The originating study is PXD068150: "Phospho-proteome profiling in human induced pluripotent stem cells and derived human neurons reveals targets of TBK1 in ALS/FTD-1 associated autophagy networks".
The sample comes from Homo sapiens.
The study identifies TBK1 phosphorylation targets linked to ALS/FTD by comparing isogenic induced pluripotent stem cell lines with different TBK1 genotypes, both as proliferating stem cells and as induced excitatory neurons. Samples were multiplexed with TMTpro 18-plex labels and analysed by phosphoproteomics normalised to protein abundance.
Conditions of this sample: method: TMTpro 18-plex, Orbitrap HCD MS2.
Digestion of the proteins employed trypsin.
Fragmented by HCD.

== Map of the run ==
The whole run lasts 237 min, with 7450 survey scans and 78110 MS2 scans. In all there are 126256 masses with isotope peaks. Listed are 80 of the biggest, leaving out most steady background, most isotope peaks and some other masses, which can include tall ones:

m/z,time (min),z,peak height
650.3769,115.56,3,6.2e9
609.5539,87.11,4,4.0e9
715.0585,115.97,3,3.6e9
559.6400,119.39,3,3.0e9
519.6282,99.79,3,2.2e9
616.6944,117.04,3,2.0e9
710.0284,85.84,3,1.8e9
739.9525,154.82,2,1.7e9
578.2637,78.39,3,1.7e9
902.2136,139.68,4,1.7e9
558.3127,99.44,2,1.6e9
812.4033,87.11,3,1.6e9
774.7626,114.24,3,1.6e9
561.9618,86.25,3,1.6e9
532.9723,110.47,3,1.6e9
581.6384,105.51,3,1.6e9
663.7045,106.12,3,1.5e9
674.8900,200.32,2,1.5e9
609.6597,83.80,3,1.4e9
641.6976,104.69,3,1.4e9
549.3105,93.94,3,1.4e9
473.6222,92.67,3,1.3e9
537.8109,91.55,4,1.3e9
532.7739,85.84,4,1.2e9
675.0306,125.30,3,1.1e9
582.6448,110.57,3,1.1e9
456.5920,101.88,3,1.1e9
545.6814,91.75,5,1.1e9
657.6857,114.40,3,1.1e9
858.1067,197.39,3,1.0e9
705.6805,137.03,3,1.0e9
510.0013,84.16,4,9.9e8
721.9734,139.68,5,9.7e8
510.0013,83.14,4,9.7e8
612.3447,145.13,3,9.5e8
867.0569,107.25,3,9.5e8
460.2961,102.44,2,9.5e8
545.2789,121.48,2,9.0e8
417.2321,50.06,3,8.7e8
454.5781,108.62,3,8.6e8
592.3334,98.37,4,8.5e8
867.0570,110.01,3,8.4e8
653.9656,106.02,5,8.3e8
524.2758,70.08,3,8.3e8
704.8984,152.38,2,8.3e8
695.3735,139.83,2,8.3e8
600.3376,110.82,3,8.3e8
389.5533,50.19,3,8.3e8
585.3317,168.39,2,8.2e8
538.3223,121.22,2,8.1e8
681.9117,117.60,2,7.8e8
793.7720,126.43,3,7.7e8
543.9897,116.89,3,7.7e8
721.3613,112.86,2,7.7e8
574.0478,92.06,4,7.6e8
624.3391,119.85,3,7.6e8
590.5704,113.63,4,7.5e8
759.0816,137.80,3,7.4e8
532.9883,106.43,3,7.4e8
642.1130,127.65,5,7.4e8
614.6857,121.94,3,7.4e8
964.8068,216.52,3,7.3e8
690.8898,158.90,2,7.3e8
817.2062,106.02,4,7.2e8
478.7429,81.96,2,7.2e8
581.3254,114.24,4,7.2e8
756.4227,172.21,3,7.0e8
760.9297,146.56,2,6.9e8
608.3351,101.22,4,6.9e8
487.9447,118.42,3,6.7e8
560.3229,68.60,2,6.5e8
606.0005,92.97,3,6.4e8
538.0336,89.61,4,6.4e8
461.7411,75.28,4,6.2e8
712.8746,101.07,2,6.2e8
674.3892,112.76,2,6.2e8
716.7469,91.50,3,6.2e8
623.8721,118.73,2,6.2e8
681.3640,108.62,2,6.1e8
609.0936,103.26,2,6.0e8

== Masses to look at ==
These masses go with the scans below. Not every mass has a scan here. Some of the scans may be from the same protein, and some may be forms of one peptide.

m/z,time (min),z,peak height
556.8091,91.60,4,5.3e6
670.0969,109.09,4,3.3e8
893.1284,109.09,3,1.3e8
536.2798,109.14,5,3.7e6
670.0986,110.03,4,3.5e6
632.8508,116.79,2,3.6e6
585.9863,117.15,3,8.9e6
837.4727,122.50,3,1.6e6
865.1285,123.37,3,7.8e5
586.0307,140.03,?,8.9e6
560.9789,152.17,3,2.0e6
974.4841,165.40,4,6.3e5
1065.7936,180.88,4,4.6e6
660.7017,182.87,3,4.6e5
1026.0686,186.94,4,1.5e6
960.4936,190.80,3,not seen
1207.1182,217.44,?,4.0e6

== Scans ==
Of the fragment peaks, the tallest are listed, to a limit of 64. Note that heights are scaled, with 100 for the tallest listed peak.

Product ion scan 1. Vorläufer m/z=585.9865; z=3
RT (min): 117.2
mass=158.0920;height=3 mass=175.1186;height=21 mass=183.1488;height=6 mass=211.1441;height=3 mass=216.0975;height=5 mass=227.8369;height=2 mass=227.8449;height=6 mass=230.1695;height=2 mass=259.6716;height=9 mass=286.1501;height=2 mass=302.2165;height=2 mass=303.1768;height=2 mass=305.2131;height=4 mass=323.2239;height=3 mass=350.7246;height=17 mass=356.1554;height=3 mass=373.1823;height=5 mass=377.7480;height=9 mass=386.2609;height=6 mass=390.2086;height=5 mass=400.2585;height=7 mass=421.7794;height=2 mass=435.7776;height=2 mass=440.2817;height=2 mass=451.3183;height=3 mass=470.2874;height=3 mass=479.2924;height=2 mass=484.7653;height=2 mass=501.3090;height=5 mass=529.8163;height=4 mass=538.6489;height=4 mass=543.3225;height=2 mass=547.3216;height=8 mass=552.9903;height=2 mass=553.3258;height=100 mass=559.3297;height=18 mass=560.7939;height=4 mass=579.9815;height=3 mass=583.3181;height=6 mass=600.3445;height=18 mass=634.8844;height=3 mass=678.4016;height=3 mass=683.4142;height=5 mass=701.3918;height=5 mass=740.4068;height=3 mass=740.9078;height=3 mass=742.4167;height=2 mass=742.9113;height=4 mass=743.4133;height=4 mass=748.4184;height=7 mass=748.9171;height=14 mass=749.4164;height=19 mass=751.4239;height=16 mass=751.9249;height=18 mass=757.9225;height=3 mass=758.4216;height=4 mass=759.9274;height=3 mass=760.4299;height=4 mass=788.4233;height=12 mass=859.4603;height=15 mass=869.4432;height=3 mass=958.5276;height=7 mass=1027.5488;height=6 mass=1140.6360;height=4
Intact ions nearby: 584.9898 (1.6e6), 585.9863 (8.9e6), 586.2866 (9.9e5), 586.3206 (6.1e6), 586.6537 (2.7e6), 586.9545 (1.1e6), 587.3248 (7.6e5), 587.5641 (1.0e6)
Best match: (+304.21)-GRLS(+79.97)VASTPISQR [99%]
Peak annotations: 553.3258 is parent-H3PO4+++; 175.1186 is y1; 600.3445 is y5; 350.7246 is b4-H3PO4++; 859.4603 is y8; 788.4233 is y7; 259.6716 is b2++; 958.5276 is y9; 400.2585 is b5-H3PO4++; 183.1488 is int PI-CO; 1027.5488 is y10-H3PO4; 583.3181 is y5-NH3; 701.3918 is y6; 390.2086 is y3; 373.1823 is y3-NH3; 216.0975 is int SQ; 501.3090 is b2-NH3; 1140.6360 is y11-H3PO4; 529.8163 is b8-H3PO4++; 305.2131 is cleaved tag; 158.0920 is y1-NH3; 678.4016 is b11-H3PO4++; 634.8844 is b10-H3PO4++; 211.1441 is int PI; 579.9815 is parent-H2O+++; 303.1768 is y2; 479.2924 is b7-H3PO4++; 286.1501 is y2-NH3; 484.7653 is b6++; 435.7776 is b6-H3PO4++

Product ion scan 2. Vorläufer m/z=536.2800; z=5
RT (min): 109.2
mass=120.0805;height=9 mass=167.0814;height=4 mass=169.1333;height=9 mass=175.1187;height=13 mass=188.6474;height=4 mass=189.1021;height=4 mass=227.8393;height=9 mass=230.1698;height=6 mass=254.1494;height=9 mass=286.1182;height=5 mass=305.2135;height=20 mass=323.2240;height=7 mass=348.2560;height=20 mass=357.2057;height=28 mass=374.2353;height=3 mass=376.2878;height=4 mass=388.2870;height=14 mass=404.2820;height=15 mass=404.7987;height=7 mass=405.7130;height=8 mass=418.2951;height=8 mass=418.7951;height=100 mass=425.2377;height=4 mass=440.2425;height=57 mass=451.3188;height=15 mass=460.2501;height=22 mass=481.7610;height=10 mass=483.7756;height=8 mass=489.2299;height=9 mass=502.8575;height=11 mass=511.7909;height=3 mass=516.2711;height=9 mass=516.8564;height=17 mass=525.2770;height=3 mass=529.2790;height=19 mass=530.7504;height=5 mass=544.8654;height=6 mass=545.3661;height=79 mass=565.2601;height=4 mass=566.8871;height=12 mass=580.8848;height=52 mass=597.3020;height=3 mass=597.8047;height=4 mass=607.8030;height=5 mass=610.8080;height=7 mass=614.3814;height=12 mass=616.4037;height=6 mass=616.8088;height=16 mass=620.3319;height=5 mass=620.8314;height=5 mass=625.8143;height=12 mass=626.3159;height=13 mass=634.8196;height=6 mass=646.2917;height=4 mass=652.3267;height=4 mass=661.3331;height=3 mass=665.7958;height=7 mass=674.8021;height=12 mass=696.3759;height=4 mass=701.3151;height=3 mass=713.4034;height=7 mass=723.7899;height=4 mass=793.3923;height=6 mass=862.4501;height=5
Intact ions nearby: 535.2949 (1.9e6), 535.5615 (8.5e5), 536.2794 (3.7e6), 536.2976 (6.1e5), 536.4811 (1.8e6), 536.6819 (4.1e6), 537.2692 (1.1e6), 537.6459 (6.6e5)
Best match: (+304.21)-VK(+304.21)PVGAAGGSST(+79.97)PS(+79.97)PRPSTR [90%]
Peak annotations: 418.7951 is b2++; 545.3661 is b5++; 440.2425 is y8-H3PO4++; 580.8848 is b6++; 357.2057 is y6++; 460.2501 is y4; 305.2135 is cleaved tag; 516.8564 is b4++; 404.2820 is b1; 175.1187 is y1; 674.8021 is y13-H3PO4++; 254.1494 is int PVG; 489.2299 is y8++; 713.4034 is y6; 616.4037 is b7++; 530.7504 is y9-H3PO4++; 376.2878 is a1; 696.3759 is y6-NH3; 646.2917 is y12-H3PO4++; 723.7899 is y13++

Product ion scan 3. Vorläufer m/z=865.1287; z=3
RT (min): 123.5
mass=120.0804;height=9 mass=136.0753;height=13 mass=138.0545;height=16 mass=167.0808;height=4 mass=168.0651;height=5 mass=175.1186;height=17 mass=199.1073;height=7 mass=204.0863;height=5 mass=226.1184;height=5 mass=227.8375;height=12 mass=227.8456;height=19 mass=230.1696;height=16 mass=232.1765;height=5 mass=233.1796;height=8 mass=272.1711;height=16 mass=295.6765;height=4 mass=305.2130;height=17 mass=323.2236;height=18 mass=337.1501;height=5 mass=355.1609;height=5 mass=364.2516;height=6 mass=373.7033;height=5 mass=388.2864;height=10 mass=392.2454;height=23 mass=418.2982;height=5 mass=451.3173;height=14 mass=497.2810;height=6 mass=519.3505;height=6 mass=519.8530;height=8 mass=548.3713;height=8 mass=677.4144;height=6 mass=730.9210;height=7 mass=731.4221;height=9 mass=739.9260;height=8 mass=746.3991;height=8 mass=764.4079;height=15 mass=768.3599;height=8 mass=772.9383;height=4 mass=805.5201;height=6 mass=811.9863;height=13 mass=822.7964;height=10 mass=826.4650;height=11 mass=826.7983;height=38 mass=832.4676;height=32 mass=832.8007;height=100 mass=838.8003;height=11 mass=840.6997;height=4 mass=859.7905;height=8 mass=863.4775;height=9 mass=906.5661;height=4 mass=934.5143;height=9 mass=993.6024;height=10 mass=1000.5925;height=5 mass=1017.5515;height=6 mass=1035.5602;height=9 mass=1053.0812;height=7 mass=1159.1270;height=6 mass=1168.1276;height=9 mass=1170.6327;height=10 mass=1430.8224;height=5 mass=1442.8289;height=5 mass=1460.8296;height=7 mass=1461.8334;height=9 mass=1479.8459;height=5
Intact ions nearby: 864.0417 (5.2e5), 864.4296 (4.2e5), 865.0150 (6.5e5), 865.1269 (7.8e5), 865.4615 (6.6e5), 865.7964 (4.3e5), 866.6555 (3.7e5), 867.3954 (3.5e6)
Best match: (+304.21)-SPTSSVATPSS(+79.97)TISTPTK(+304.21)R [35%] or (+304.21)-SPTSSVATPS(+79.97)STISTPTK(+304.21)R [35%] or (+304.21)-SPTSSVATPSST(+79.97)ISTPTK(+304.21)R [20%] or (+304.21)-SPTSSVAT(+79.97)PSSTISTPTK(+304.21)R [5%]
Too few site-determining ions to place the modification firmly.
Peak annotations for the first candidate: 832.4676 is parent-H3PO4+++; 392.2454 is b1; 175.1186 is y1; 305.2130 is cleaved tag; 764.4079 is b5; 993.6024 is y6; 1461.8334 is y11-H3PO4 iso1; 934.5143 is b7; 1035.5602 is b8; 863.4775 is b6; 731.4221 is y11-H3PO4++ iso1; 746.3991 is b5-H2O; 1460.8296 is y11-H3PO4; 730.9210 is y11-H3PO4++; 805.5201 is y4; 364.2516 is a1; 1017.5515 is b8-H2O; 906.5661 is y5

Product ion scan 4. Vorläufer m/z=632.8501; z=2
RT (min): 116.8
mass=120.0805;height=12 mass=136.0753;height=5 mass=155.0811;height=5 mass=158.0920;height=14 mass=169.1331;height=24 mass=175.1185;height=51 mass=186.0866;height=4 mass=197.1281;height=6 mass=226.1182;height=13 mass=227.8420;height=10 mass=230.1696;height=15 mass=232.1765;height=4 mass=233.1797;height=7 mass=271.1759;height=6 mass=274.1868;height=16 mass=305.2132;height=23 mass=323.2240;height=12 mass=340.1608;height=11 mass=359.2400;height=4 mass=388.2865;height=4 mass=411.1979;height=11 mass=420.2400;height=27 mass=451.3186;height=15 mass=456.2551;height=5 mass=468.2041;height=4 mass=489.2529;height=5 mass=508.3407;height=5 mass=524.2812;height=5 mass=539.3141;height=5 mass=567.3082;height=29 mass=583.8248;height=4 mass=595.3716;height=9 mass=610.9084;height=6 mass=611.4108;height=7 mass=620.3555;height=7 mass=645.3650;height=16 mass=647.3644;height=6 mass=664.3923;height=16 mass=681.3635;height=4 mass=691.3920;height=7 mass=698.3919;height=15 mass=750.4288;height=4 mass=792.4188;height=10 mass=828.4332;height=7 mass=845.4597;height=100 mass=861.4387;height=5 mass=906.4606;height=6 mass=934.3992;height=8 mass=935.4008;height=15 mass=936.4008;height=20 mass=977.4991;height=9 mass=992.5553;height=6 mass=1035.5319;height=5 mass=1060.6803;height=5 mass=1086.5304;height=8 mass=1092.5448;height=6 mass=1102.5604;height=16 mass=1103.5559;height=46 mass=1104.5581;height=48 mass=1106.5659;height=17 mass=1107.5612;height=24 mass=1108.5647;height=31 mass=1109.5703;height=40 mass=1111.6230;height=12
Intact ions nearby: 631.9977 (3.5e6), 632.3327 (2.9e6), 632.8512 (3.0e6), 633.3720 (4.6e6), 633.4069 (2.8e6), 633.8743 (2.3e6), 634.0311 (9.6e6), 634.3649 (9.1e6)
Best match: (+304.21)-DFPQNAIR [99%]
Peak annotations: 845.4597 is y7; 175.1185 is y1; 567.3082 is b2; 420.2400 is b1; 305.2132 is cleaved tag; 698.3919 is y6; 158.0920 is y1-NH3; 120.0805 is immonium F; 411.1979 is int PQNA; 340.1608 is int PQN; 792.4188 is b4; 977.4991 is b6; 828.4332 is y7-NH3; 906.4606 is b5; 271.1759 is y2-NH3; 539.3141 is a2; 524.2812 is int PQNAI; 456.2551 is y4-NH3; 359.2400 is y3; 681.3635 is y6-NH3
Further peaks fit a co-eluting peptide: (+304.21)-VTDALNATR (2+, m/z 632.86): 620.3555 is b3; 645.3650 is y6; 691.3920 is b4; 861.4387 is y8

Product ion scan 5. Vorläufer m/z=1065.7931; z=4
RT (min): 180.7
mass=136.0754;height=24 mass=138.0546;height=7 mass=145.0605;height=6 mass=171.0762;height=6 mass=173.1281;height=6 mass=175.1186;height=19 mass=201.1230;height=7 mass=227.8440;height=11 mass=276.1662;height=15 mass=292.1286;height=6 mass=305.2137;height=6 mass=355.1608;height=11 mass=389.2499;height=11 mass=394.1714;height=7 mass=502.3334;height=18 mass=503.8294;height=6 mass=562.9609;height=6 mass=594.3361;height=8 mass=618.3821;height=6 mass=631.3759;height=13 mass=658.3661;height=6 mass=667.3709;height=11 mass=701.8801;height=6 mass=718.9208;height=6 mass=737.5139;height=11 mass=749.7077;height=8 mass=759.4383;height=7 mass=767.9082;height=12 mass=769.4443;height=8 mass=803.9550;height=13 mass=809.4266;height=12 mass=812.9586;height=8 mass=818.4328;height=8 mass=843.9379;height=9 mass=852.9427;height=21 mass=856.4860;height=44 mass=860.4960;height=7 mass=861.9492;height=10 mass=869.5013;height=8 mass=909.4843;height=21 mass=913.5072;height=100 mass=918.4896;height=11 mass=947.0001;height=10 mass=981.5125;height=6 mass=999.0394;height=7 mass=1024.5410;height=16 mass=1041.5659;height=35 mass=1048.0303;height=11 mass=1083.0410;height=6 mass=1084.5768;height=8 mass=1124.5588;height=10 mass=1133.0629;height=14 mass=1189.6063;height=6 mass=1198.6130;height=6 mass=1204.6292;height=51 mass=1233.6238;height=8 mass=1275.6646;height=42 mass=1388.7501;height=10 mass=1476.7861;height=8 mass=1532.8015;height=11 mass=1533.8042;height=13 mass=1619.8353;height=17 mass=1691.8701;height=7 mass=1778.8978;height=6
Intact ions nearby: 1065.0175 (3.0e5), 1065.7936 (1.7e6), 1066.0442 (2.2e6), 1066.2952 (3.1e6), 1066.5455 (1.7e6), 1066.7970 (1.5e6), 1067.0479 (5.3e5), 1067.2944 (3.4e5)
Best match: (+304.21)-K(+304.21)SS(+79.97)LTQSNTSLGSDSTLSSASGSLAYQGPGAELLTR [50%] or (+304.21)-K(+304.21)S(+79.97)SLTQSNTSLGSDSTLSSASGSLAYQGPGAELLTR [45%]
Too few site-determining ions to place the modification firmly.
Peak annotations for the first candidate: 913.5072 is y9; 1204.6292 is y11; 856.4860 is y8; 1275.6646 is y12; 1041.5659 is y10; 136.0754 is immonium Y; 909.4843 is b11-H2O++; 852.9427 is b10-H2O++; 175.1186 is y1; 502.3334 is y4; 1619.8353 is y16; 1024.5410 is y10-NH3; 276.1662 is y2; 1133.0629 is b16-H2O++; 631.3759 is y5; 1533.8042 is y15 iso1; 809.4266 is b9-H2O++; 767.9082 is b8++; 389.2499 is y3; 1532.8015 is y15; 918.4896 is b11++; 667.3709 is b6++; 737.5139 is b1; 1048.0303 is b14++; 355.1608 is int PGAE; 861.9492 is b10++; 1388.7501 is y13; 947.0001 is b12++; 818.4328 is b9++; 1233.6238 is b18-NH3++; 812.9586 is b10-H3PO4++; 769.4443 is b9-H3PO4++; 869.5013 is b11-H3PO4++; 594.3361 is b5-H2O++; 999.0394 is b14-H3PO4++; 759.4383 is y7; 201.1230 is int SL; 981.5125 is b13-H2O++; 658.3661 is b6-H2O++; 173.1281 is int SL-CO; 292.1286 is int YQ; 701.8801 is b7-H2O++; 503.8294 is b4-H3PO4++; 718.9208 is b8-H3PO4++; 618.3821 is b6-H3PO4++; 1189.6063 is b17-H2O++; 305.2137 is cleaved tag; 1198.6130 is b17++; 145.0605 is int GS; 1083.0410 is b15-NH3++

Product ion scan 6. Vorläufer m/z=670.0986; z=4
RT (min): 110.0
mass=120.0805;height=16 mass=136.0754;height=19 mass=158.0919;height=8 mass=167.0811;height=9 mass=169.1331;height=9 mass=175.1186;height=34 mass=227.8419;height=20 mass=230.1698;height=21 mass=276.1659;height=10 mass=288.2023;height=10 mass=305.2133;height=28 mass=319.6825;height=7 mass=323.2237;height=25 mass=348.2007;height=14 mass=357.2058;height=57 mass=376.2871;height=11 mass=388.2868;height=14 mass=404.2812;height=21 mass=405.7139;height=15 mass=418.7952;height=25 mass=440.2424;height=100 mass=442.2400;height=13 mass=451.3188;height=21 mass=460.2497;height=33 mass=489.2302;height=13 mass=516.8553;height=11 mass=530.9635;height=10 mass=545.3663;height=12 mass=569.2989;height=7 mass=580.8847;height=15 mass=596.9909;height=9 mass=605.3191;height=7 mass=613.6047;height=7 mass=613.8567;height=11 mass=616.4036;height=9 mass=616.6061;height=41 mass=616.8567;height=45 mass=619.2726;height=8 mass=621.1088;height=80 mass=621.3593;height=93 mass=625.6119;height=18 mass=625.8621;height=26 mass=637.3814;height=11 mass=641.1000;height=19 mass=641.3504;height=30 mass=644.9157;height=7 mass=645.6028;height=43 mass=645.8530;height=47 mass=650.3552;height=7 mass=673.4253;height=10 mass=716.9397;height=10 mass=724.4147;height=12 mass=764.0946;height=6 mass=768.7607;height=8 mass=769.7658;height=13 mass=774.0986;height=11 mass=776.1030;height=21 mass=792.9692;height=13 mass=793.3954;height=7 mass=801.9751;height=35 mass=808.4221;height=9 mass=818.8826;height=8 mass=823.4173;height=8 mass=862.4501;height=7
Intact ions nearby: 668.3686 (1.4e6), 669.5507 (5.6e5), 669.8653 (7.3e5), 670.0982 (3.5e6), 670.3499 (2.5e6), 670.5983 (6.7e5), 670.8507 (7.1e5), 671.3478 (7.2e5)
The same neutral mass as scan 2, at another charge. The peaks in common include that scan's b4++, b5++, b6++, b7++, y1, y4, y6++ and y8++.
Best match: (+304.21)-VK(+304.21)PVGAAGGSST(+79.97)PS(+79.97)PRPSTR [80%] or (+304.21)-VK(+304.21)PVGAAGGSS(+79.97)TPS(+79.97)PRPSTR [15%]
Too few site-determining ions to place the modification firmly.
Peak annotations for the first candidate: 440.2424 is y8-H3PO4++; 357.2058 is y6++; 645.8530 is parent-H3PO4++++ iso1; 645.6028 is parent-H3PO4++++; 801.9751 is b12-H3PO4++; 175.1186 is y1; 460.2497 is y4; 305.2133 is cleaved tag; 418.7952 is b2++; 404.2812 is b1; 580.8847 is b6++; 348.2007 is y6-H2O++; 442.2400 is y4-H2O; 489.2302 is y8++; 545.3663 is b5++; 376.2871 is a1; 516.8553 is b4++; 276.1659 is y2; 673.4253 is b9++; 716.9397 is b10++; 616.4036 is b7++; 158.0919 is y1-NH3; 644.9157 is b8++

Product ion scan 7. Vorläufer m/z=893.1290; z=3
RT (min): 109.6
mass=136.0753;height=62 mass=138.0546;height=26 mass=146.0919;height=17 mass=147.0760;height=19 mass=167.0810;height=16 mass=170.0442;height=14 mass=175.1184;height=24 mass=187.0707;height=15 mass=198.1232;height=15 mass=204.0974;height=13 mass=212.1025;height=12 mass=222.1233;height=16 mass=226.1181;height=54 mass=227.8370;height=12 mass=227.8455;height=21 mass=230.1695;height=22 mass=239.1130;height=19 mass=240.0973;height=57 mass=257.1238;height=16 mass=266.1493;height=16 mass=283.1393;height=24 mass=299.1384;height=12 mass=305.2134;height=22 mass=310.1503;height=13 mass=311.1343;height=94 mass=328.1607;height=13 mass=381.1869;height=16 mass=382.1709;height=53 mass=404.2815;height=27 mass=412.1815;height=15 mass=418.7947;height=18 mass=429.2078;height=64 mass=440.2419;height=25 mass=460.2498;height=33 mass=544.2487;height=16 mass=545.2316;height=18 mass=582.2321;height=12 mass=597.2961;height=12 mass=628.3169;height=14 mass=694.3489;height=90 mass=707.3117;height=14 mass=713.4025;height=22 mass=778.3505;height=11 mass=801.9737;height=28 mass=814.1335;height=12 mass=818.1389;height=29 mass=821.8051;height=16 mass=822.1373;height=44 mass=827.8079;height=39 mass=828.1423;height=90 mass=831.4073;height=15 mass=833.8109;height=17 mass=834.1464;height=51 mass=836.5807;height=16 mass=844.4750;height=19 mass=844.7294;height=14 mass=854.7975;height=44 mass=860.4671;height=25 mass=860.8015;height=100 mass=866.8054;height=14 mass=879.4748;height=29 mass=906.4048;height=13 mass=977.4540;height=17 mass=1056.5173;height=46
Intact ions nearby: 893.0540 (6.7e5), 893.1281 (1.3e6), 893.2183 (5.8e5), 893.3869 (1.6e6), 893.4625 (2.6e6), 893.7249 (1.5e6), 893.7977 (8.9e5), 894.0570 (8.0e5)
The same neutral mass as scan 2, in a different charge state and at about the same time. The peaks in common include that scan's b1, b2++, y1, y4 and y6.
Best match: (+304.21)-VK(+304.21)PVGAAGGSST(+79.97)PS(+79.97)PRPSTR [75%] or (+304.21)-VK(+304.21)PVGAAGGSS(+79.97)TPS(+79.97)PRPSTR [5%] or (+304.21)-VK(+304.21)PVGAAGGS(+79.97)STPS(+79.97)PRPSTR [5%]
Too few site-determining ions to place the modification firmly.
Peak annotations for the first candidate: 460.2498 is y4; 879.4748 is y8-H3PO4; 801.9737 is b12-H3PO4++; 404.2815 is b1; 440.2419 is y8-H3PO4++; 860.4671 is parent-H3PO4+++; 175.1184 is y1; 305.2134 is cleaved tag; 713.4025 is y6; 418.7947 is b2++; 977.4540 is y8; 836.5807 is b2

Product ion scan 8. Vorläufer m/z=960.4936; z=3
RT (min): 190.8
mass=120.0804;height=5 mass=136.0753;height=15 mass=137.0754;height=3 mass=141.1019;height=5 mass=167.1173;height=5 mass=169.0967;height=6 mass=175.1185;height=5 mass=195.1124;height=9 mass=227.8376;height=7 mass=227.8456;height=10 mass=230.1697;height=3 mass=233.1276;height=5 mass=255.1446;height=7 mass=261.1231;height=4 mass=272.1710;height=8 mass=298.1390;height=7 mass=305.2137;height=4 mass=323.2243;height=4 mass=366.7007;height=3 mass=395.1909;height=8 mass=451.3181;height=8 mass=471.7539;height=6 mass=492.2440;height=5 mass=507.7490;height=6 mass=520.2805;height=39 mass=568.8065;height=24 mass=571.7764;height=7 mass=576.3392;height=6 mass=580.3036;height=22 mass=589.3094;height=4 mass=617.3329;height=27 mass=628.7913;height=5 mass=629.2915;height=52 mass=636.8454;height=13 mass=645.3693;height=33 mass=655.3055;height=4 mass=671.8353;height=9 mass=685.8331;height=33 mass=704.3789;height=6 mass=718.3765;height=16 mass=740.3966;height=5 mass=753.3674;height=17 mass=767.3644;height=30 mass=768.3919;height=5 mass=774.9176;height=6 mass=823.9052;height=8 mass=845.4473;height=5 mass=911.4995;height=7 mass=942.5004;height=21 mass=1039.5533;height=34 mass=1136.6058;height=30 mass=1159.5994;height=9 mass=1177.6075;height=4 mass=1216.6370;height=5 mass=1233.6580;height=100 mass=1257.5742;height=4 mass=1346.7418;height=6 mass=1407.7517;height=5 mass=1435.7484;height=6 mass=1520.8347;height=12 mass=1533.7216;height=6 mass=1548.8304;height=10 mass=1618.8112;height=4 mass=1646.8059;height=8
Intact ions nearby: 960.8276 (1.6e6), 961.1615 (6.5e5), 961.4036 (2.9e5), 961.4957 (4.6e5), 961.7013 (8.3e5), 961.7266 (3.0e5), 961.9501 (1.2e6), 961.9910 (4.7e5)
Best match: (+304.21)-RDSS(+79.97)ALQDLYIPPPPAEPYIPR [70%] or (+304.21)-RDS(+79.97)SALQDLYIPPPPAEPYIPR [30%]
Too few site-determining ions to place the modification firmly.
Peak annotations for the first candidate: 1233.6580 is y11; 629.2915 is b8++; 520.2805 is y9++; 1039.5533 is y9; 685.8331 is b9++; 645.3693 is y5; 767.3644 is b10++; 1136.6058 is y10; 617.3329 is y11++; 568.8065 is y10++; 580.3036 is b8-H3PO4++; 942.5004 is y8; 718.3765 is b10-H3PO4++; 136.0753 is immonium Y; 636.8454 is b9-H3PO4++; 1548.8304 is b11-H3PO4; 1159.5994 is b8-H3PO4; 195.1124 is int PP; 395.1909 is int PPAE; 823.9052 is b11++; 1646.8059 is b11; 272.1710 is y2; 255.1446 is y2-NH3; 571.7764 is b7++; 298.1390 is int PAE; 471.7539 is y8++; 507.7490 is b6++; 1435.7484 is b10-H3PO4; 1346.7418 is y12; 774.9176 is b11-H3PO4++; 576.3392 is b2; 1533.7216 is b10; 169.0967 is int PA; 175.1185 is y1; 492.2440 is int PPPAE; 845.4473 is y7; 167.1173 is int PP-CO; 141.1019 is int PA-CO; 233.1276 is int PY-CO; 1216.6370 is y11-NH3; 1257.5742 is b8; 261.1231 is int PY; 1618.8112 is a11; 305.2137 is cleaved tag; 655.3055 is int PPAEPY; 366.7007 is b4-H3PO4++

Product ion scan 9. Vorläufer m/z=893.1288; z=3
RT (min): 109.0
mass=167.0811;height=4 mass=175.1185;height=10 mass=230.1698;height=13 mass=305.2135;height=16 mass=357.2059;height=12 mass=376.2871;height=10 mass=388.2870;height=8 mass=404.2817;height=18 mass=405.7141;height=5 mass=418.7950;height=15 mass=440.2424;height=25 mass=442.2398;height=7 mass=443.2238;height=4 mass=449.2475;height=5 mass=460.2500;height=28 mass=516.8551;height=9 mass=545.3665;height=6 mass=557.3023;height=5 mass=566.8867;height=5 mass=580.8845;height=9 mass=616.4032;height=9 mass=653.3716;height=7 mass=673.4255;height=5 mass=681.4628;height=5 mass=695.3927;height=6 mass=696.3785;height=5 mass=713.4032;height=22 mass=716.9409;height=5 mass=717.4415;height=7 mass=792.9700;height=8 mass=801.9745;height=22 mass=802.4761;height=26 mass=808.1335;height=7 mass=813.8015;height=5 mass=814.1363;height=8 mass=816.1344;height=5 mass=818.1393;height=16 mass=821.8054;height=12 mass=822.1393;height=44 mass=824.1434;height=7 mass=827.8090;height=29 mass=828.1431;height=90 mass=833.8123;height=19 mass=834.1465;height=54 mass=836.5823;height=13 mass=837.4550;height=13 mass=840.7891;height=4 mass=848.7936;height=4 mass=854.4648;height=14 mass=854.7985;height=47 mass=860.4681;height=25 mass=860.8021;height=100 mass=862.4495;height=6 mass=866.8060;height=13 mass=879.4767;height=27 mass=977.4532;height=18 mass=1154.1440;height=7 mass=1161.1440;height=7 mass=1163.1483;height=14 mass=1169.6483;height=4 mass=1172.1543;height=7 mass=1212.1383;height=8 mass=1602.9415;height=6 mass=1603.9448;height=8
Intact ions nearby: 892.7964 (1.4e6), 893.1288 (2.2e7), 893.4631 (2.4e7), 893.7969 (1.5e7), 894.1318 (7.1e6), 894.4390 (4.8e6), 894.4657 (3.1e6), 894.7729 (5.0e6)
Same neutral mass as scan 2, in a different charge state and at about the same time. Recurring here: scan 2's b4++, b5++, b6++, b7++, y1, y4, y6 and y6++.
Best match: (+304.21)-VK(+304.21)PVGAAGGSST(+79.97)PS(+79.97)PRPSTR [95%]
Peak annotations: 460.2500 is y4; 879.4767 is y8-H3PO4; 802.4761 is b12-H3PO4++ iso1; 440.2424 is y8-H3PO4++; 860.4681 is parent-H3PO4+++; 713.4032 is y6; 801.9745 is b12-H3PO4++; 977.4532 is y8; 404.2817 is b1; 305.2135 is cleaved tag; 418.7950 is b2++; 836.5823 is b2; 357.2059 is y6++; 376.2871 is a1; 175.1185 is y1; 580.8845 is b6++; 616.4032 is b7++; 516.8551 is b4++; 1603.9448 is b12-H3PO4 iso1; 442.2398 is y4-H2O; 717.4415 is b10++ iso1; 545.3665 is b5++; 695.3927 is y6-H2O; 1602.9415 is b12-H3PO4; 716.9409 is b10++; 673.4255 is b9++; 696.3785 is y6-NH3; 443.2238 is y4-NH3

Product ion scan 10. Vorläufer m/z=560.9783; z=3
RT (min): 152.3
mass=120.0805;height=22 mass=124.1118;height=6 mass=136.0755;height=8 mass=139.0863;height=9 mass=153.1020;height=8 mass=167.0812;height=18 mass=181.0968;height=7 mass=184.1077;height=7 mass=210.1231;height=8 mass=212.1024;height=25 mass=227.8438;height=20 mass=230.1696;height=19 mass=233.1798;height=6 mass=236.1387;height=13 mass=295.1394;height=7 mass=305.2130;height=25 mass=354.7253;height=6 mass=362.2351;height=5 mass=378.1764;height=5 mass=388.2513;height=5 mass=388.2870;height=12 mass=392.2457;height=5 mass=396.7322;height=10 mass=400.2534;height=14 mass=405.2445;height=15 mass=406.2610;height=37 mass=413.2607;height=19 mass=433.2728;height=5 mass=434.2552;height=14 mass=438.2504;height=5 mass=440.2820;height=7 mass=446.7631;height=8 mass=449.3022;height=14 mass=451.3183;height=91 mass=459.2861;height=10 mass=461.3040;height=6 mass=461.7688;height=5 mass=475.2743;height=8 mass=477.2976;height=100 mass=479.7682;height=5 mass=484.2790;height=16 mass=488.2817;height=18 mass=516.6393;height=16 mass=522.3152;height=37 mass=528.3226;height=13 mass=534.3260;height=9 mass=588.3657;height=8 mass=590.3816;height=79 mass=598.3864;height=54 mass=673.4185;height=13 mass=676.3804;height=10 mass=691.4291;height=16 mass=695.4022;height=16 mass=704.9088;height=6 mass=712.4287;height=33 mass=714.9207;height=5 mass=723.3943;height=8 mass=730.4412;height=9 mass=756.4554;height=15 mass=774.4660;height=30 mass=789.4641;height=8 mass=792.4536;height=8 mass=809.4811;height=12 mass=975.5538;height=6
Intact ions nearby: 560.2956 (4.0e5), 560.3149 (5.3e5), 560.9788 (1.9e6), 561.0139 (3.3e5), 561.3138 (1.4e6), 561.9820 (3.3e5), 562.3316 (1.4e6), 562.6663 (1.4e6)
Best match: (+304.21)-TAITT(+79.97)PNFK(+304.21) [99%]
Peak annotations: 477.2976 is b2; 451.3183 is y1; 590.3816 is b3; 598.3864 is y2; 406.2610 is b1; 712.4287 is y3; 774.4660 is b5-H3PO4; 212.1024 is int PN; 305.2130 is cleaved tag; 120.0805 is immonium F; 695.4022 is y3-NH3; 691.4291 is b4; 405.2445 is y4++; 449.3022 is a2; 673.4185 is b4-H2O; 528.3226 is parent-H3PO4+++; 809.4811 is y4; 396.7322 is y4-NH3++; 459.2861 is b2-H2O; 792.4536 is y4-NH3; 446.7631 is y5-H3PO4++; 184.1077 is int PN-CO

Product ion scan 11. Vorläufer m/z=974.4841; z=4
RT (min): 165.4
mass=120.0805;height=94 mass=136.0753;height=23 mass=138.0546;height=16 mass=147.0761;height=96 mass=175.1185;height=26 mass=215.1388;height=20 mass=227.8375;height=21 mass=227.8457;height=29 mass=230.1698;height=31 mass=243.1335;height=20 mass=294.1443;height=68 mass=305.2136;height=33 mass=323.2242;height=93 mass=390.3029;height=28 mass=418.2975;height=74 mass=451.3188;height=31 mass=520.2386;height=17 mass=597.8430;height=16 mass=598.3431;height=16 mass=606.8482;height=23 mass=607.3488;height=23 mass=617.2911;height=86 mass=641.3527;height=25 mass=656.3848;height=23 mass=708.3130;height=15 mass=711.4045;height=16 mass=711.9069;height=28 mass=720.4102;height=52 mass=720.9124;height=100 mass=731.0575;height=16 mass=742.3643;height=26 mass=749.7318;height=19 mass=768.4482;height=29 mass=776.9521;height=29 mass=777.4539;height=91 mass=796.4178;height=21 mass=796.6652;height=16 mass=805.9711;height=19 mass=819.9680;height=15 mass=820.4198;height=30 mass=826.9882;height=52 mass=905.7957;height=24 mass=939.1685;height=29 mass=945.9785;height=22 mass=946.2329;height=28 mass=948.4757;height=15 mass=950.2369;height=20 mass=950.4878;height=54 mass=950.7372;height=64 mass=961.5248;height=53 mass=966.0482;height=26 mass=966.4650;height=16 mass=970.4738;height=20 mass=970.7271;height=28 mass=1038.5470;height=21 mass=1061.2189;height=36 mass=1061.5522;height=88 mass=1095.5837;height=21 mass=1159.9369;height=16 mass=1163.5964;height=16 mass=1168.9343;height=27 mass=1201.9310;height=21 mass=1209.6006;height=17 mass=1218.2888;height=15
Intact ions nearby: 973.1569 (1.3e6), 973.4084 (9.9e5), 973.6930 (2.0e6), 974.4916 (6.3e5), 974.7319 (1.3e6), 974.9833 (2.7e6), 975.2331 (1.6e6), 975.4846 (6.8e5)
Best match: none found

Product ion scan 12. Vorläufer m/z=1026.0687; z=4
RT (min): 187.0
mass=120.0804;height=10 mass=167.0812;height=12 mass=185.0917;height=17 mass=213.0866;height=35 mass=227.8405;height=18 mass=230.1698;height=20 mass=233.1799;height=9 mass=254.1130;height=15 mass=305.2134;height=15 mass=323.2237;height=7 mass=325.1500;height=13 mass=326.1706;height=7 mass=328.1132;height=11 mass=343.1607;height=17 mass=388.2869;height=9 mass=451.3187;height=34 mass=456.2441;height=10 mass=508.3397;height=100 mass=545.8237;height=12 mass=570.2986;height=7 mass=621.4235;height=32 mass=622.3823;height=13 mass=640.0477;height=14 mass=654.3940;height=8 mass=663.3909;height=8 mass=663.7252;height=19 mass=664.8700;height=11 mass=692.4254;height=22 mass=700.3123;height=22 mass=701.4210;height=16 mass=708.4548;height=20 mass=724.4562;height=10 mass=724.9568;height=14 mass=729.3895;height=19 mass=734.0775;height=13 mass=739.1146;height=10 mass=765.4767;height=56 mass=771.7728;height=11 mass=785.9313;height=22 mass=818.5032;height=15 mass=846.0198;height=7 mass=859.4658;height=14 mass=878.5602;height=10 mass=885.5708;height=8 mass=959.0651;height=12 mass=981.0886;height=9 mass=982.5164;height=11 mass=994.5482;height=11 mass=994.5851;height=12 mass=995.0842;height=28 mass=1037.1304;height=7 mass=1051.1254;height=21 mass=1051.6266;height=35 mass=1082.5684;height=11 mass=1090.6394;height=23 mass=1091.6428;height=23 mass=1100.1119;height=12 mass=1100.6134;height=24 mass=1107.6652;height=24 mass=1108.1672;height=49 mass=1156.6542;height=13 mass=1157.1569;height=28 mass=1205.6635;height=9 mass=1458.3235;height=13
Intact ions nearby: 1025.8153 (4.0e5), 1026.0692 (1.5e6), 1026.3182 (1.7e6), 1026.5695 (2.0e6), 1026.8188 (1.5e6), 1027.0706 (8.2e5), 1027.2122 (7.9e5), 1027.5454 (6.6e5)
Best match: (+304.21)-K(+304.21)K(+304.21)YDLES(+79.97)ASAILPSSAIEDPDLGSLGK(+304.21) [55%] or (+304.21)-K(+304.21)K(+304.21)YDLESAS(+79.97)AILPSSAIEDPDLGSLGK(+304.21) [45%]
Too few site-determining ions to place the modification firmly.
Peak annotations for the first candidate: 508.3397 is y2; 765.4767 is y5; 1108.1672 is b12-H3PO4++ iso1; 1051.6266 is b11-H3PO4++ iso1; 451.3187 is y1; 621.4235 is y3; 995.0842 is b10-H3PO4++ iso1; 1157.1569 is b12++ iso1; 1100.6134 is b11++ iso1; 1107.6652 is b12-H3PO4++; 1091.6428 is y8 iso1; 1090.6394 is y8; 1051.1254 is b11-H3PO4++; 708.4548 is y4; 343.1607 is int PSSA; 305.2134 is cleaved tag; 724.9568 is b4++ iso1; 1156.6542 is b12++; 994.5851 is b10-H3PO4++; 959.0651 is b9-H3PO4++; 1100.1119 is b11++; 545.8237 is y8++; 328.1132 is int DPD; 878.5602 is y6; 456.2441 is int PSSAI; 724.4562 is b4++; 1205.6635 is y9; 326.1706 is int PDL

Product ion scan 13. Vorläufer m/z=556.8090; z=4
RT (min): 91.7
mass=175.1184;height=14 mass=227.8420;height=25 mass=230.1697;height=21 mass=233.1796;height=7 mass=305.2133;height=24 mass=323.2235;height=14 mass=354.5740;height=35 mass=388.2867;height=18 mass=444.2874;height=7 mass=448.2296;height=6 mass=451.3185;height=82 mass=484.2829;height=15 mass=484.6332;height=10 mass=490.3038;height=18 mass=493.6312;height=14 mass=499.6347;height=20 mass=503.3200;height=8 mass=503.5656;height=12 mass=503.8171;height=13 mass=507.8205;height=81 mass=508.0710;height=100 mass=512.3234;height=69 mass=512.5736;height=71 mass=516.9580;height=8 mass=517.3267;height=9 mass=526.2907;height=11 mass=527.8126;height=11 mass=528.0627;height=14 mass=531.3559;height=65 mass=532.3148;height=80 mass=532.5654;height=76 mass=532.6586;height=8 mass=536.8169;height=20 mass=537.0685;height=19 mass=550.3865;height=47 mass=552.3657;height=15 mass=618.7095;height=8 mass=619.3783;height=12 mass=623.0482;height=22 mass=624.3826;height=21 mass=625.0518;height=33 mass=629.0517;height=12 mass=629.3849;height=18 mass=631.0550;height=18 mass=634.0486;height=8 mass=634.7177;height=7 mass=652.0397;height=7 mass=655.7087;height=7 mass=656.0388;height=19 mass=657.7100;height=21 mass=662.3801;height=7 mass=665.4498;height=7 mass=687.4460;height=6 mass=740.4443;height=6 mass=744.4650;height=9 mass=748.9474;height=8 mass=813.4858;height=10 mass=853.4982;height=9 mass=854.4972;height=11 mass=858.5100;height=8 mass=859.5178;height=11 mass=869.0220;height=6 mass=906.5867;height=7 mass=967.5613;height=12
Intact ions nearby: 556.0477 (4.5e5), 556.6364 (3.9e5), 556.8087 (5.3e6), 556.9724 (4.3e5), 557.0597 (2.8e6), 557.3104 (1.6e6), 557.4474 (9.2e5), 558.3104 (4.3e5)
Best match: (+304.21)-RVK(+304.21)S(+79.97)PGS(+79.97)GHVK(+304.21) [99%]
Peak annotations: 451.3185 is y1; 532.3148 is parent-H3PO4++++; 532.5654 is parent-H3PO4++++ iso1; 531.3559 is b4-H3PO4++; 550.3865 is y2; 305.2133 is cleaved tag; 484.2829 is y7-H3PO4++; 967.5613 is y7-H3PO4; 813.4858 is y5-H3PO4; 744.4650 is y4; 687.4460 is y3

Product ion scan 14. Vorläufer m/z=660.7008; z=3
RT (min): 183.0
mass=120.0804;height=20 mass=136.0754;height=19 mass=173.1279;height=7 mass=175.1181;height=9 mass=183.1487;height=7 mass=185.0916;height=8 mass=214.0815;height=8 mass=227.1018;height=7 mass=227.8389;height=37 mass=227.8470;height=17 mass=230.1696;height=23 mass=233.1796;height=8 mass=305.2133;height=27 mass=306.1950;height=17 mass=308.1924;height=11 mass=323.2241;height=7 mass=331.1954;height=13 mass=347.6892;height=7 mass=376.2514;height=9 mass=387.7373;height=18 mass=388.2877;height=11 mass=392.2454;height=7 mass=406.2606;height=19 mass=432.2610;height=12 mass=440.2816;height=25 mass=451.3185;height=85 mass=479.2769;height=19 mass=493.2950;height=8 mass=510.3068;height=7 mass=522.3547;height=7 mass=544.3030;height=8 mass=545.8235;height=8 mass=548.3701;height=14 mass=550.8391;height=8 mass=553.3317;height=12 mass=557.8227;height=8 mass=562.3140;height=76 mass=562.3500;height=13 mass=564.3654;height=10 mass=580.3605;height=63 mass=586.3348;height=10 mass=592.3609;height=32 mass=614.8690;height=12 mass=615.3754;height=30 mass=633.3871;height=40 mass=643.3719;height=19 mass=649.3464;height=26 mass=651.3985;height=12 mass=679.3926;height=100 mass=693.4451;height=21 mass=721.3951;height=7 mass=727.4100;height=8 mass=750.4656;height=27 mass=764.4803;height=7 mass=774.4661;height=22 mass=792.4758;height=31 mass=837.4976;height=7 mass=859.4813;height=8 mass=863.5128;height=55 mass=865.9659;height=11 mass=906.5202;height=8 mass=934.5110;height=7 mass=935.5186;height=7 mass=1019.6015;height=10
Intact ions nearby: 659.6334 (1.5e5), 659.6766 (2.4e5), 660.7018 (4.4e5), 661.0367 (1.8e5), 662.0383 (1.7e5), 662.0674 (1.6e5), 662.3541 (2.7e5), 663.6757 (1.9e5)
Best match: (+304.21)-SSLSIALS(+79.97)SGLEK(+304.21) [95%]
Peak annotations: 679.3926 is b4; 451.3185 is y1; 580.3605 is y2; 863.5128 is b6; 592.3609 is b3; 792.4758 is b5; 305.2133 is cleaved tag; 750.4656 is y4; 774.4661 is b5-H2O; 693.4451 is y3; 479.2769 is b2; 562.3500 is y2-H2O; 651.3985 is a4; 1019.6015 is y7-H3PO4; 564.3654 is a3; 545.8235 is y8-H3PO4++; 906.5202 is y6-H3PO4; 764.4803 is a5; 392.2454 is b1; 837.4976 is y5; 510.3068 is y7-H3PO4++

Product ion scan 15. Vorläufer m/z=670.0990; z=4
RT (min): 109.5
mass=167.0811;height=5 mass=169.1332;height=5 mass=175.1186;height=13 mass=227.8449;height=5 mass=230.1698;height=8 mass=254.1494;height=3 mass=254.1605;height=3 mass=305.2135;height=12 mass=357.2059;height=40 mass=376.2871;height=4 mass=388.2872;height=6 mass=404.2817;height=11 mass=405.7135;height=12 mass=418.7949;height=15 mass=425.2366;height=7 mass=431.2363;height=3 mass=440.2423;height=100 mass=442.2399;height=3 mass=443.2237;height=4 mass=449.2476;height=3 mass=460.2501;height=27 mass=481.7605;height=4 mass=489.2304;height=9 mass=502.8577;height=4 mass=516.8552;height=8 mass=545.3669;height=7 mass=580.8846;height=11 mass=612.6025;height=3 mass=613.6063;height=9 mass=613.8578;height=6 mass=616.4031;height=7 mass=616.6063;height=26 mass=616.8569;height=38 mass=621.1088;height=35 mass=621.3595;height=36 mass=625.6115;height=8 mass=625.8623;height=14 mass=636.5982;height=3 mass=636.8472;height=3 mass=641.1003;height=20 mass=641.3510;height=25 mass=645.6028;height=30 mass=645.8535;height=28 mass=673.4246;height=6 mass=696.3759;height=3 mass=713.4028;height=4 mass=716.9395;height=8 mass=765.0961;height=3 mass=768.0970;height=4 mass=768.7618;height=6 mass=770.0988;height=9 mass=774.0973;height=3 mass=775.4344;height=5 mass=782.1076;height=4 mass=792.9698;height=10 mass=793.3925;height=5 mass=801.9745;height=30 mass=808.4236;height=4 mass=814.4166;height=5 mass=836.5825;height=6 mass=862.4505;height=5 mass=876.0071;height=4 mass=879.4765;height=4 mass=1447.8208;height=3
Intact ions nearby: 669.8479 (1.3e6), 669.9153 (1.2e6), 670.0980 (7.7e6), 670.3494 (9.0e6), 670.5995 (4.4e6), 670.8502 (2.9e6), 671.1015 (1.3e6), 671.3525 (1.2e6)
Same neutral mass as scan 9, at another charge and at about the same time. The peaks in common include scan 9's b6++, b7++, b9++, b10++, y1, y4, y6 and y6++.
Best match: (+304.21)-VK(+304.21)PVGAAGGSST(+79.97)PS(+79.97)PRPSTR [80%] or (+304.21)-VK(+304.21)PVGAAGGSS(+79.97)TPS(+79.97)PRPSTR [15%]
Too few site-determining ions to place the modification firmly.
Peak annotations for the first candidate: 440.2423 is y8-H3PO4++; 357.2059 is y6++; 645.6028 is parent-H3PO4++++; 801.9745 is b12-H3PO4++; 645.8535 is parent-H3PO4++++ iso1; 460.2501 is y4; 418.7949 is b2++; 175.1186 is y1; 305.2135 is cleaved tag; 580.8846 is b6++; 404.2817 is b1; 489.2304 is y8++; 516.8552 is b4++; 716.9395 is b10++; 616.4031 is b7++; 545.3669 is b5++; 836.5825 is b2; 673.4246 is b9++; 879.4765 is y8-H3PO4; 443.2237 is y4-NH3; 376.2871 is a1; 713.4028 is y6; 254.1605 is int PR; 254.1494 is int PVG; 696.3759 is y6-NH3; 442.2399 is y4-H2O

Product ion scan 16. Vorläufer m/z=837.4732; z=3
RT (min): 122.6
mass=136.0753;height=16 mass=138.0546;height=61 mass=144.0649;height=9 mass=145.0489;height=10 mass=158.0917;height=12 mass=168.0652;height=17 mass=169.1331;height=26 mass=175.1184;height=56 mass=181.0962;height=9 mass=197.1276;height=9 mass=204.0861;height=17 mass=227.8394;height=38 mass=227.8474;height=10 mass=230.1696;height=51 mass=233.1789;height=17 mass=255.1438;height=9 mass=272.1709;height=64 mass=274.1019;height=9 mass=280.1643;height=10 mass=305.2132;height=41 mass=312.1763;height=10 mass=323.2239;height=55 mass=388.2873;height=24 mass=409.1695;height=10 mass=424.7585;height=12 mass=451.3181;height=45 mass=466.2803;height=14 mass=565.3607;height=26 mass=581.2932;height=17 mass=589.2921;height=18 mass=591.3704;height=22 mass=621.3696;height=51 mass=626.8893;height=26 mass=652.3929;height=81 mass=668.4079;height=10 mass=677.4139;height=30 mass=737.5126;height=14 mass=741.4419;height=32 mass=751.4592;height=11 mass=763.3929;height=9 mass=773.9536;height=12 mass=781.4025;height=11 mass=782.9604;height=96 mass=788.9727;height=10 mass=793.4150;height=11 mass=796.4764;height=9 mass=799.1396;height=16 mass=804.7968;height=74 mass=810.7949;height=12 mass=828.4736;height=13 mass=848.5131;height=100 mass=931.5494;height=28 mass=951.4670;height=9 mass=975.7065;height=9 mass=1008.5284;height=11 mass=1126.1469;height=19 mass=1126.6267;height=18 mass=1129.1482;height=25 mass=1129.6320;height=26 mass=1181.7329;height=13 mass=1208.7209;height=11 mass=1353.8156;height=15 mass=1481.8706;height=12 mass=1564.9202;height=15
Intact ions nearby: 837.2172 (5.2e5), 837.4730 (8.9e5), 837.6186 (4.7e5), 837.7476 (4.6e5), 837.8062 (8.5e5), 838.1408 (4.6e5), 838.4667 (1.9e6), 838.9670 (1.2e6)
Best match: (+304.21)-K(+304.21)LTTEATQT(+79.97)PVSNK(+304.21) [99%]
Peak annotations: 848.5131 is y5; 782.9604 is b9-H3PO4++; 652.3929 is y3; 451.3181 is y1; 305.2132 is cleaved tag; 741.4419 is b8++; 677.4139 is b7++; 931.5494 is y6-H3PO4; 626.8893 is b6++; 565.3607 is y2; 591.3704 is b5++; 1353.8156 is b7; 1564.9202 is b9-H3PO4; 737.5126 is b1; 466.2803 is y6-H3PO4++; 1181.7329 is b5; 1481.8706 is b8; 424.7585 is y5++; 751.4592 is y4; 668.4079 is b7-H2O++

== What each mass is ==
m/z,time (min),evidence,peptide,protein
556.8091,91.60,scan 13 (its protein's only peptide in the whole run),(+304.21)-RVK(+304.21)S(+79.97)PGS(+79.97)GHVK(+304.21),TRIM2 (rests on one peptide)
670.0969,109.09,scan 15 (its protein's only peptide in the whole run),(+304.21)-VK(+304.21)PVGAAGGSST(+79.97)PS(+79.97)PRPSTR (site uncertain),KLRG2 (rests on one peptide)
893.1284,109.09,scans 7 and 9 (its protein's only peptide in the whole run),(+304.21)-VK(+304.21)PVGAAGGSST(+79.97)PS(+79.97)PRPSTR,KLRG2 (rests on one peptide)
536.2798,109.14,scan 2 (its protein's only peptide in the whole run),(+304.21)-VK(+304.21)PVGAAGGSST(+79.97)PS(+79.97)PRPSTR,KLRG2 (rests on one peptide)
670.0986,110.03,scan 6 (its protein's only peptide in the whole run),(+304.21)-VK(+304.21)PVGAAGGSST(+79.97)PS(+79.97)PRPSTR (site uncertain),KLRG2 (rests on one peptide)
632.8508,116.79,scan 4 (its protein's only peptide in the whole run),(+304.21)-DFPQNAIR,TMX1 (rests on one peptide)
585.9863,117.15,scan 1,(+304.21)-GRLS(+79.97)VASTPISQR,NUSAP1
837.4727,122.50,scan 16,(+304.21)-K(+304.21)LTTEATQT(+79.97)PVSNK(+304.21),NUSAP1
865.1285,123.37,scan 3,(+304.21)-SPTSSVATPSS(+79.97)TISTPTK(+304.21)R (site uncertain),CNKSR2
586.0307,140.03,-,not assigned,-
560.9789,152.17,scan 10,(+304.21)-TAITT(+79.97)PNFK(+304.21),NUSAP1
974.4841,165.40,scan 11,not assigned,-
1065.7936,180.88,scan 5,(+304.21)-K(+304.21)SS(+79.97)LTQSNTSLGSDSTLSSASGSLAYQGPGAELLTR (site uncertain),RAB11FIP5
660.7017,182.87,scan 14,(+304.21)-SSLSIALS(+79.97)SGLEK(+304.21),RAB11FIP5
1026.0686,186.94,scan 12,(+304.21)-K(+304.21)K(+304.21)YDLES(+79.97)ASAILPSSAIEDPDLGSLGK(+304.21) (site uncertain),RAB11FIP5
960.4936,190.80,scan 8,(+304.21)-RDSS(+79.97)ALQDLYIPPPPAEPYIPR (site uncertain),CNKSR2
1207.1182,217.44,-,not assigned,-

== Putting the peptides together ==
- Scans 1, 10 and 16: 3 peptides of Nucleolar and spindle-associated protein 1 (NUSAP1, Q9BXS6). These scans cover residues 178-186, 237-249 and 341-354 of its 441 residues.
- Scans 3 and 8: 2 peptides of Connector enhancer of kinase suppressor of ras 2 (CNKSR2, Q8WXI2). These scans cover residues 325-364 of its 1034 residues.
- Scans 5, 12 and 14: 3 peptides of Rab11 family-interacting protein 5 (RAB11FIP5, Q9BXF6). These scans cover residues 201-227, 242-277 and 546-558 of its 653 residues.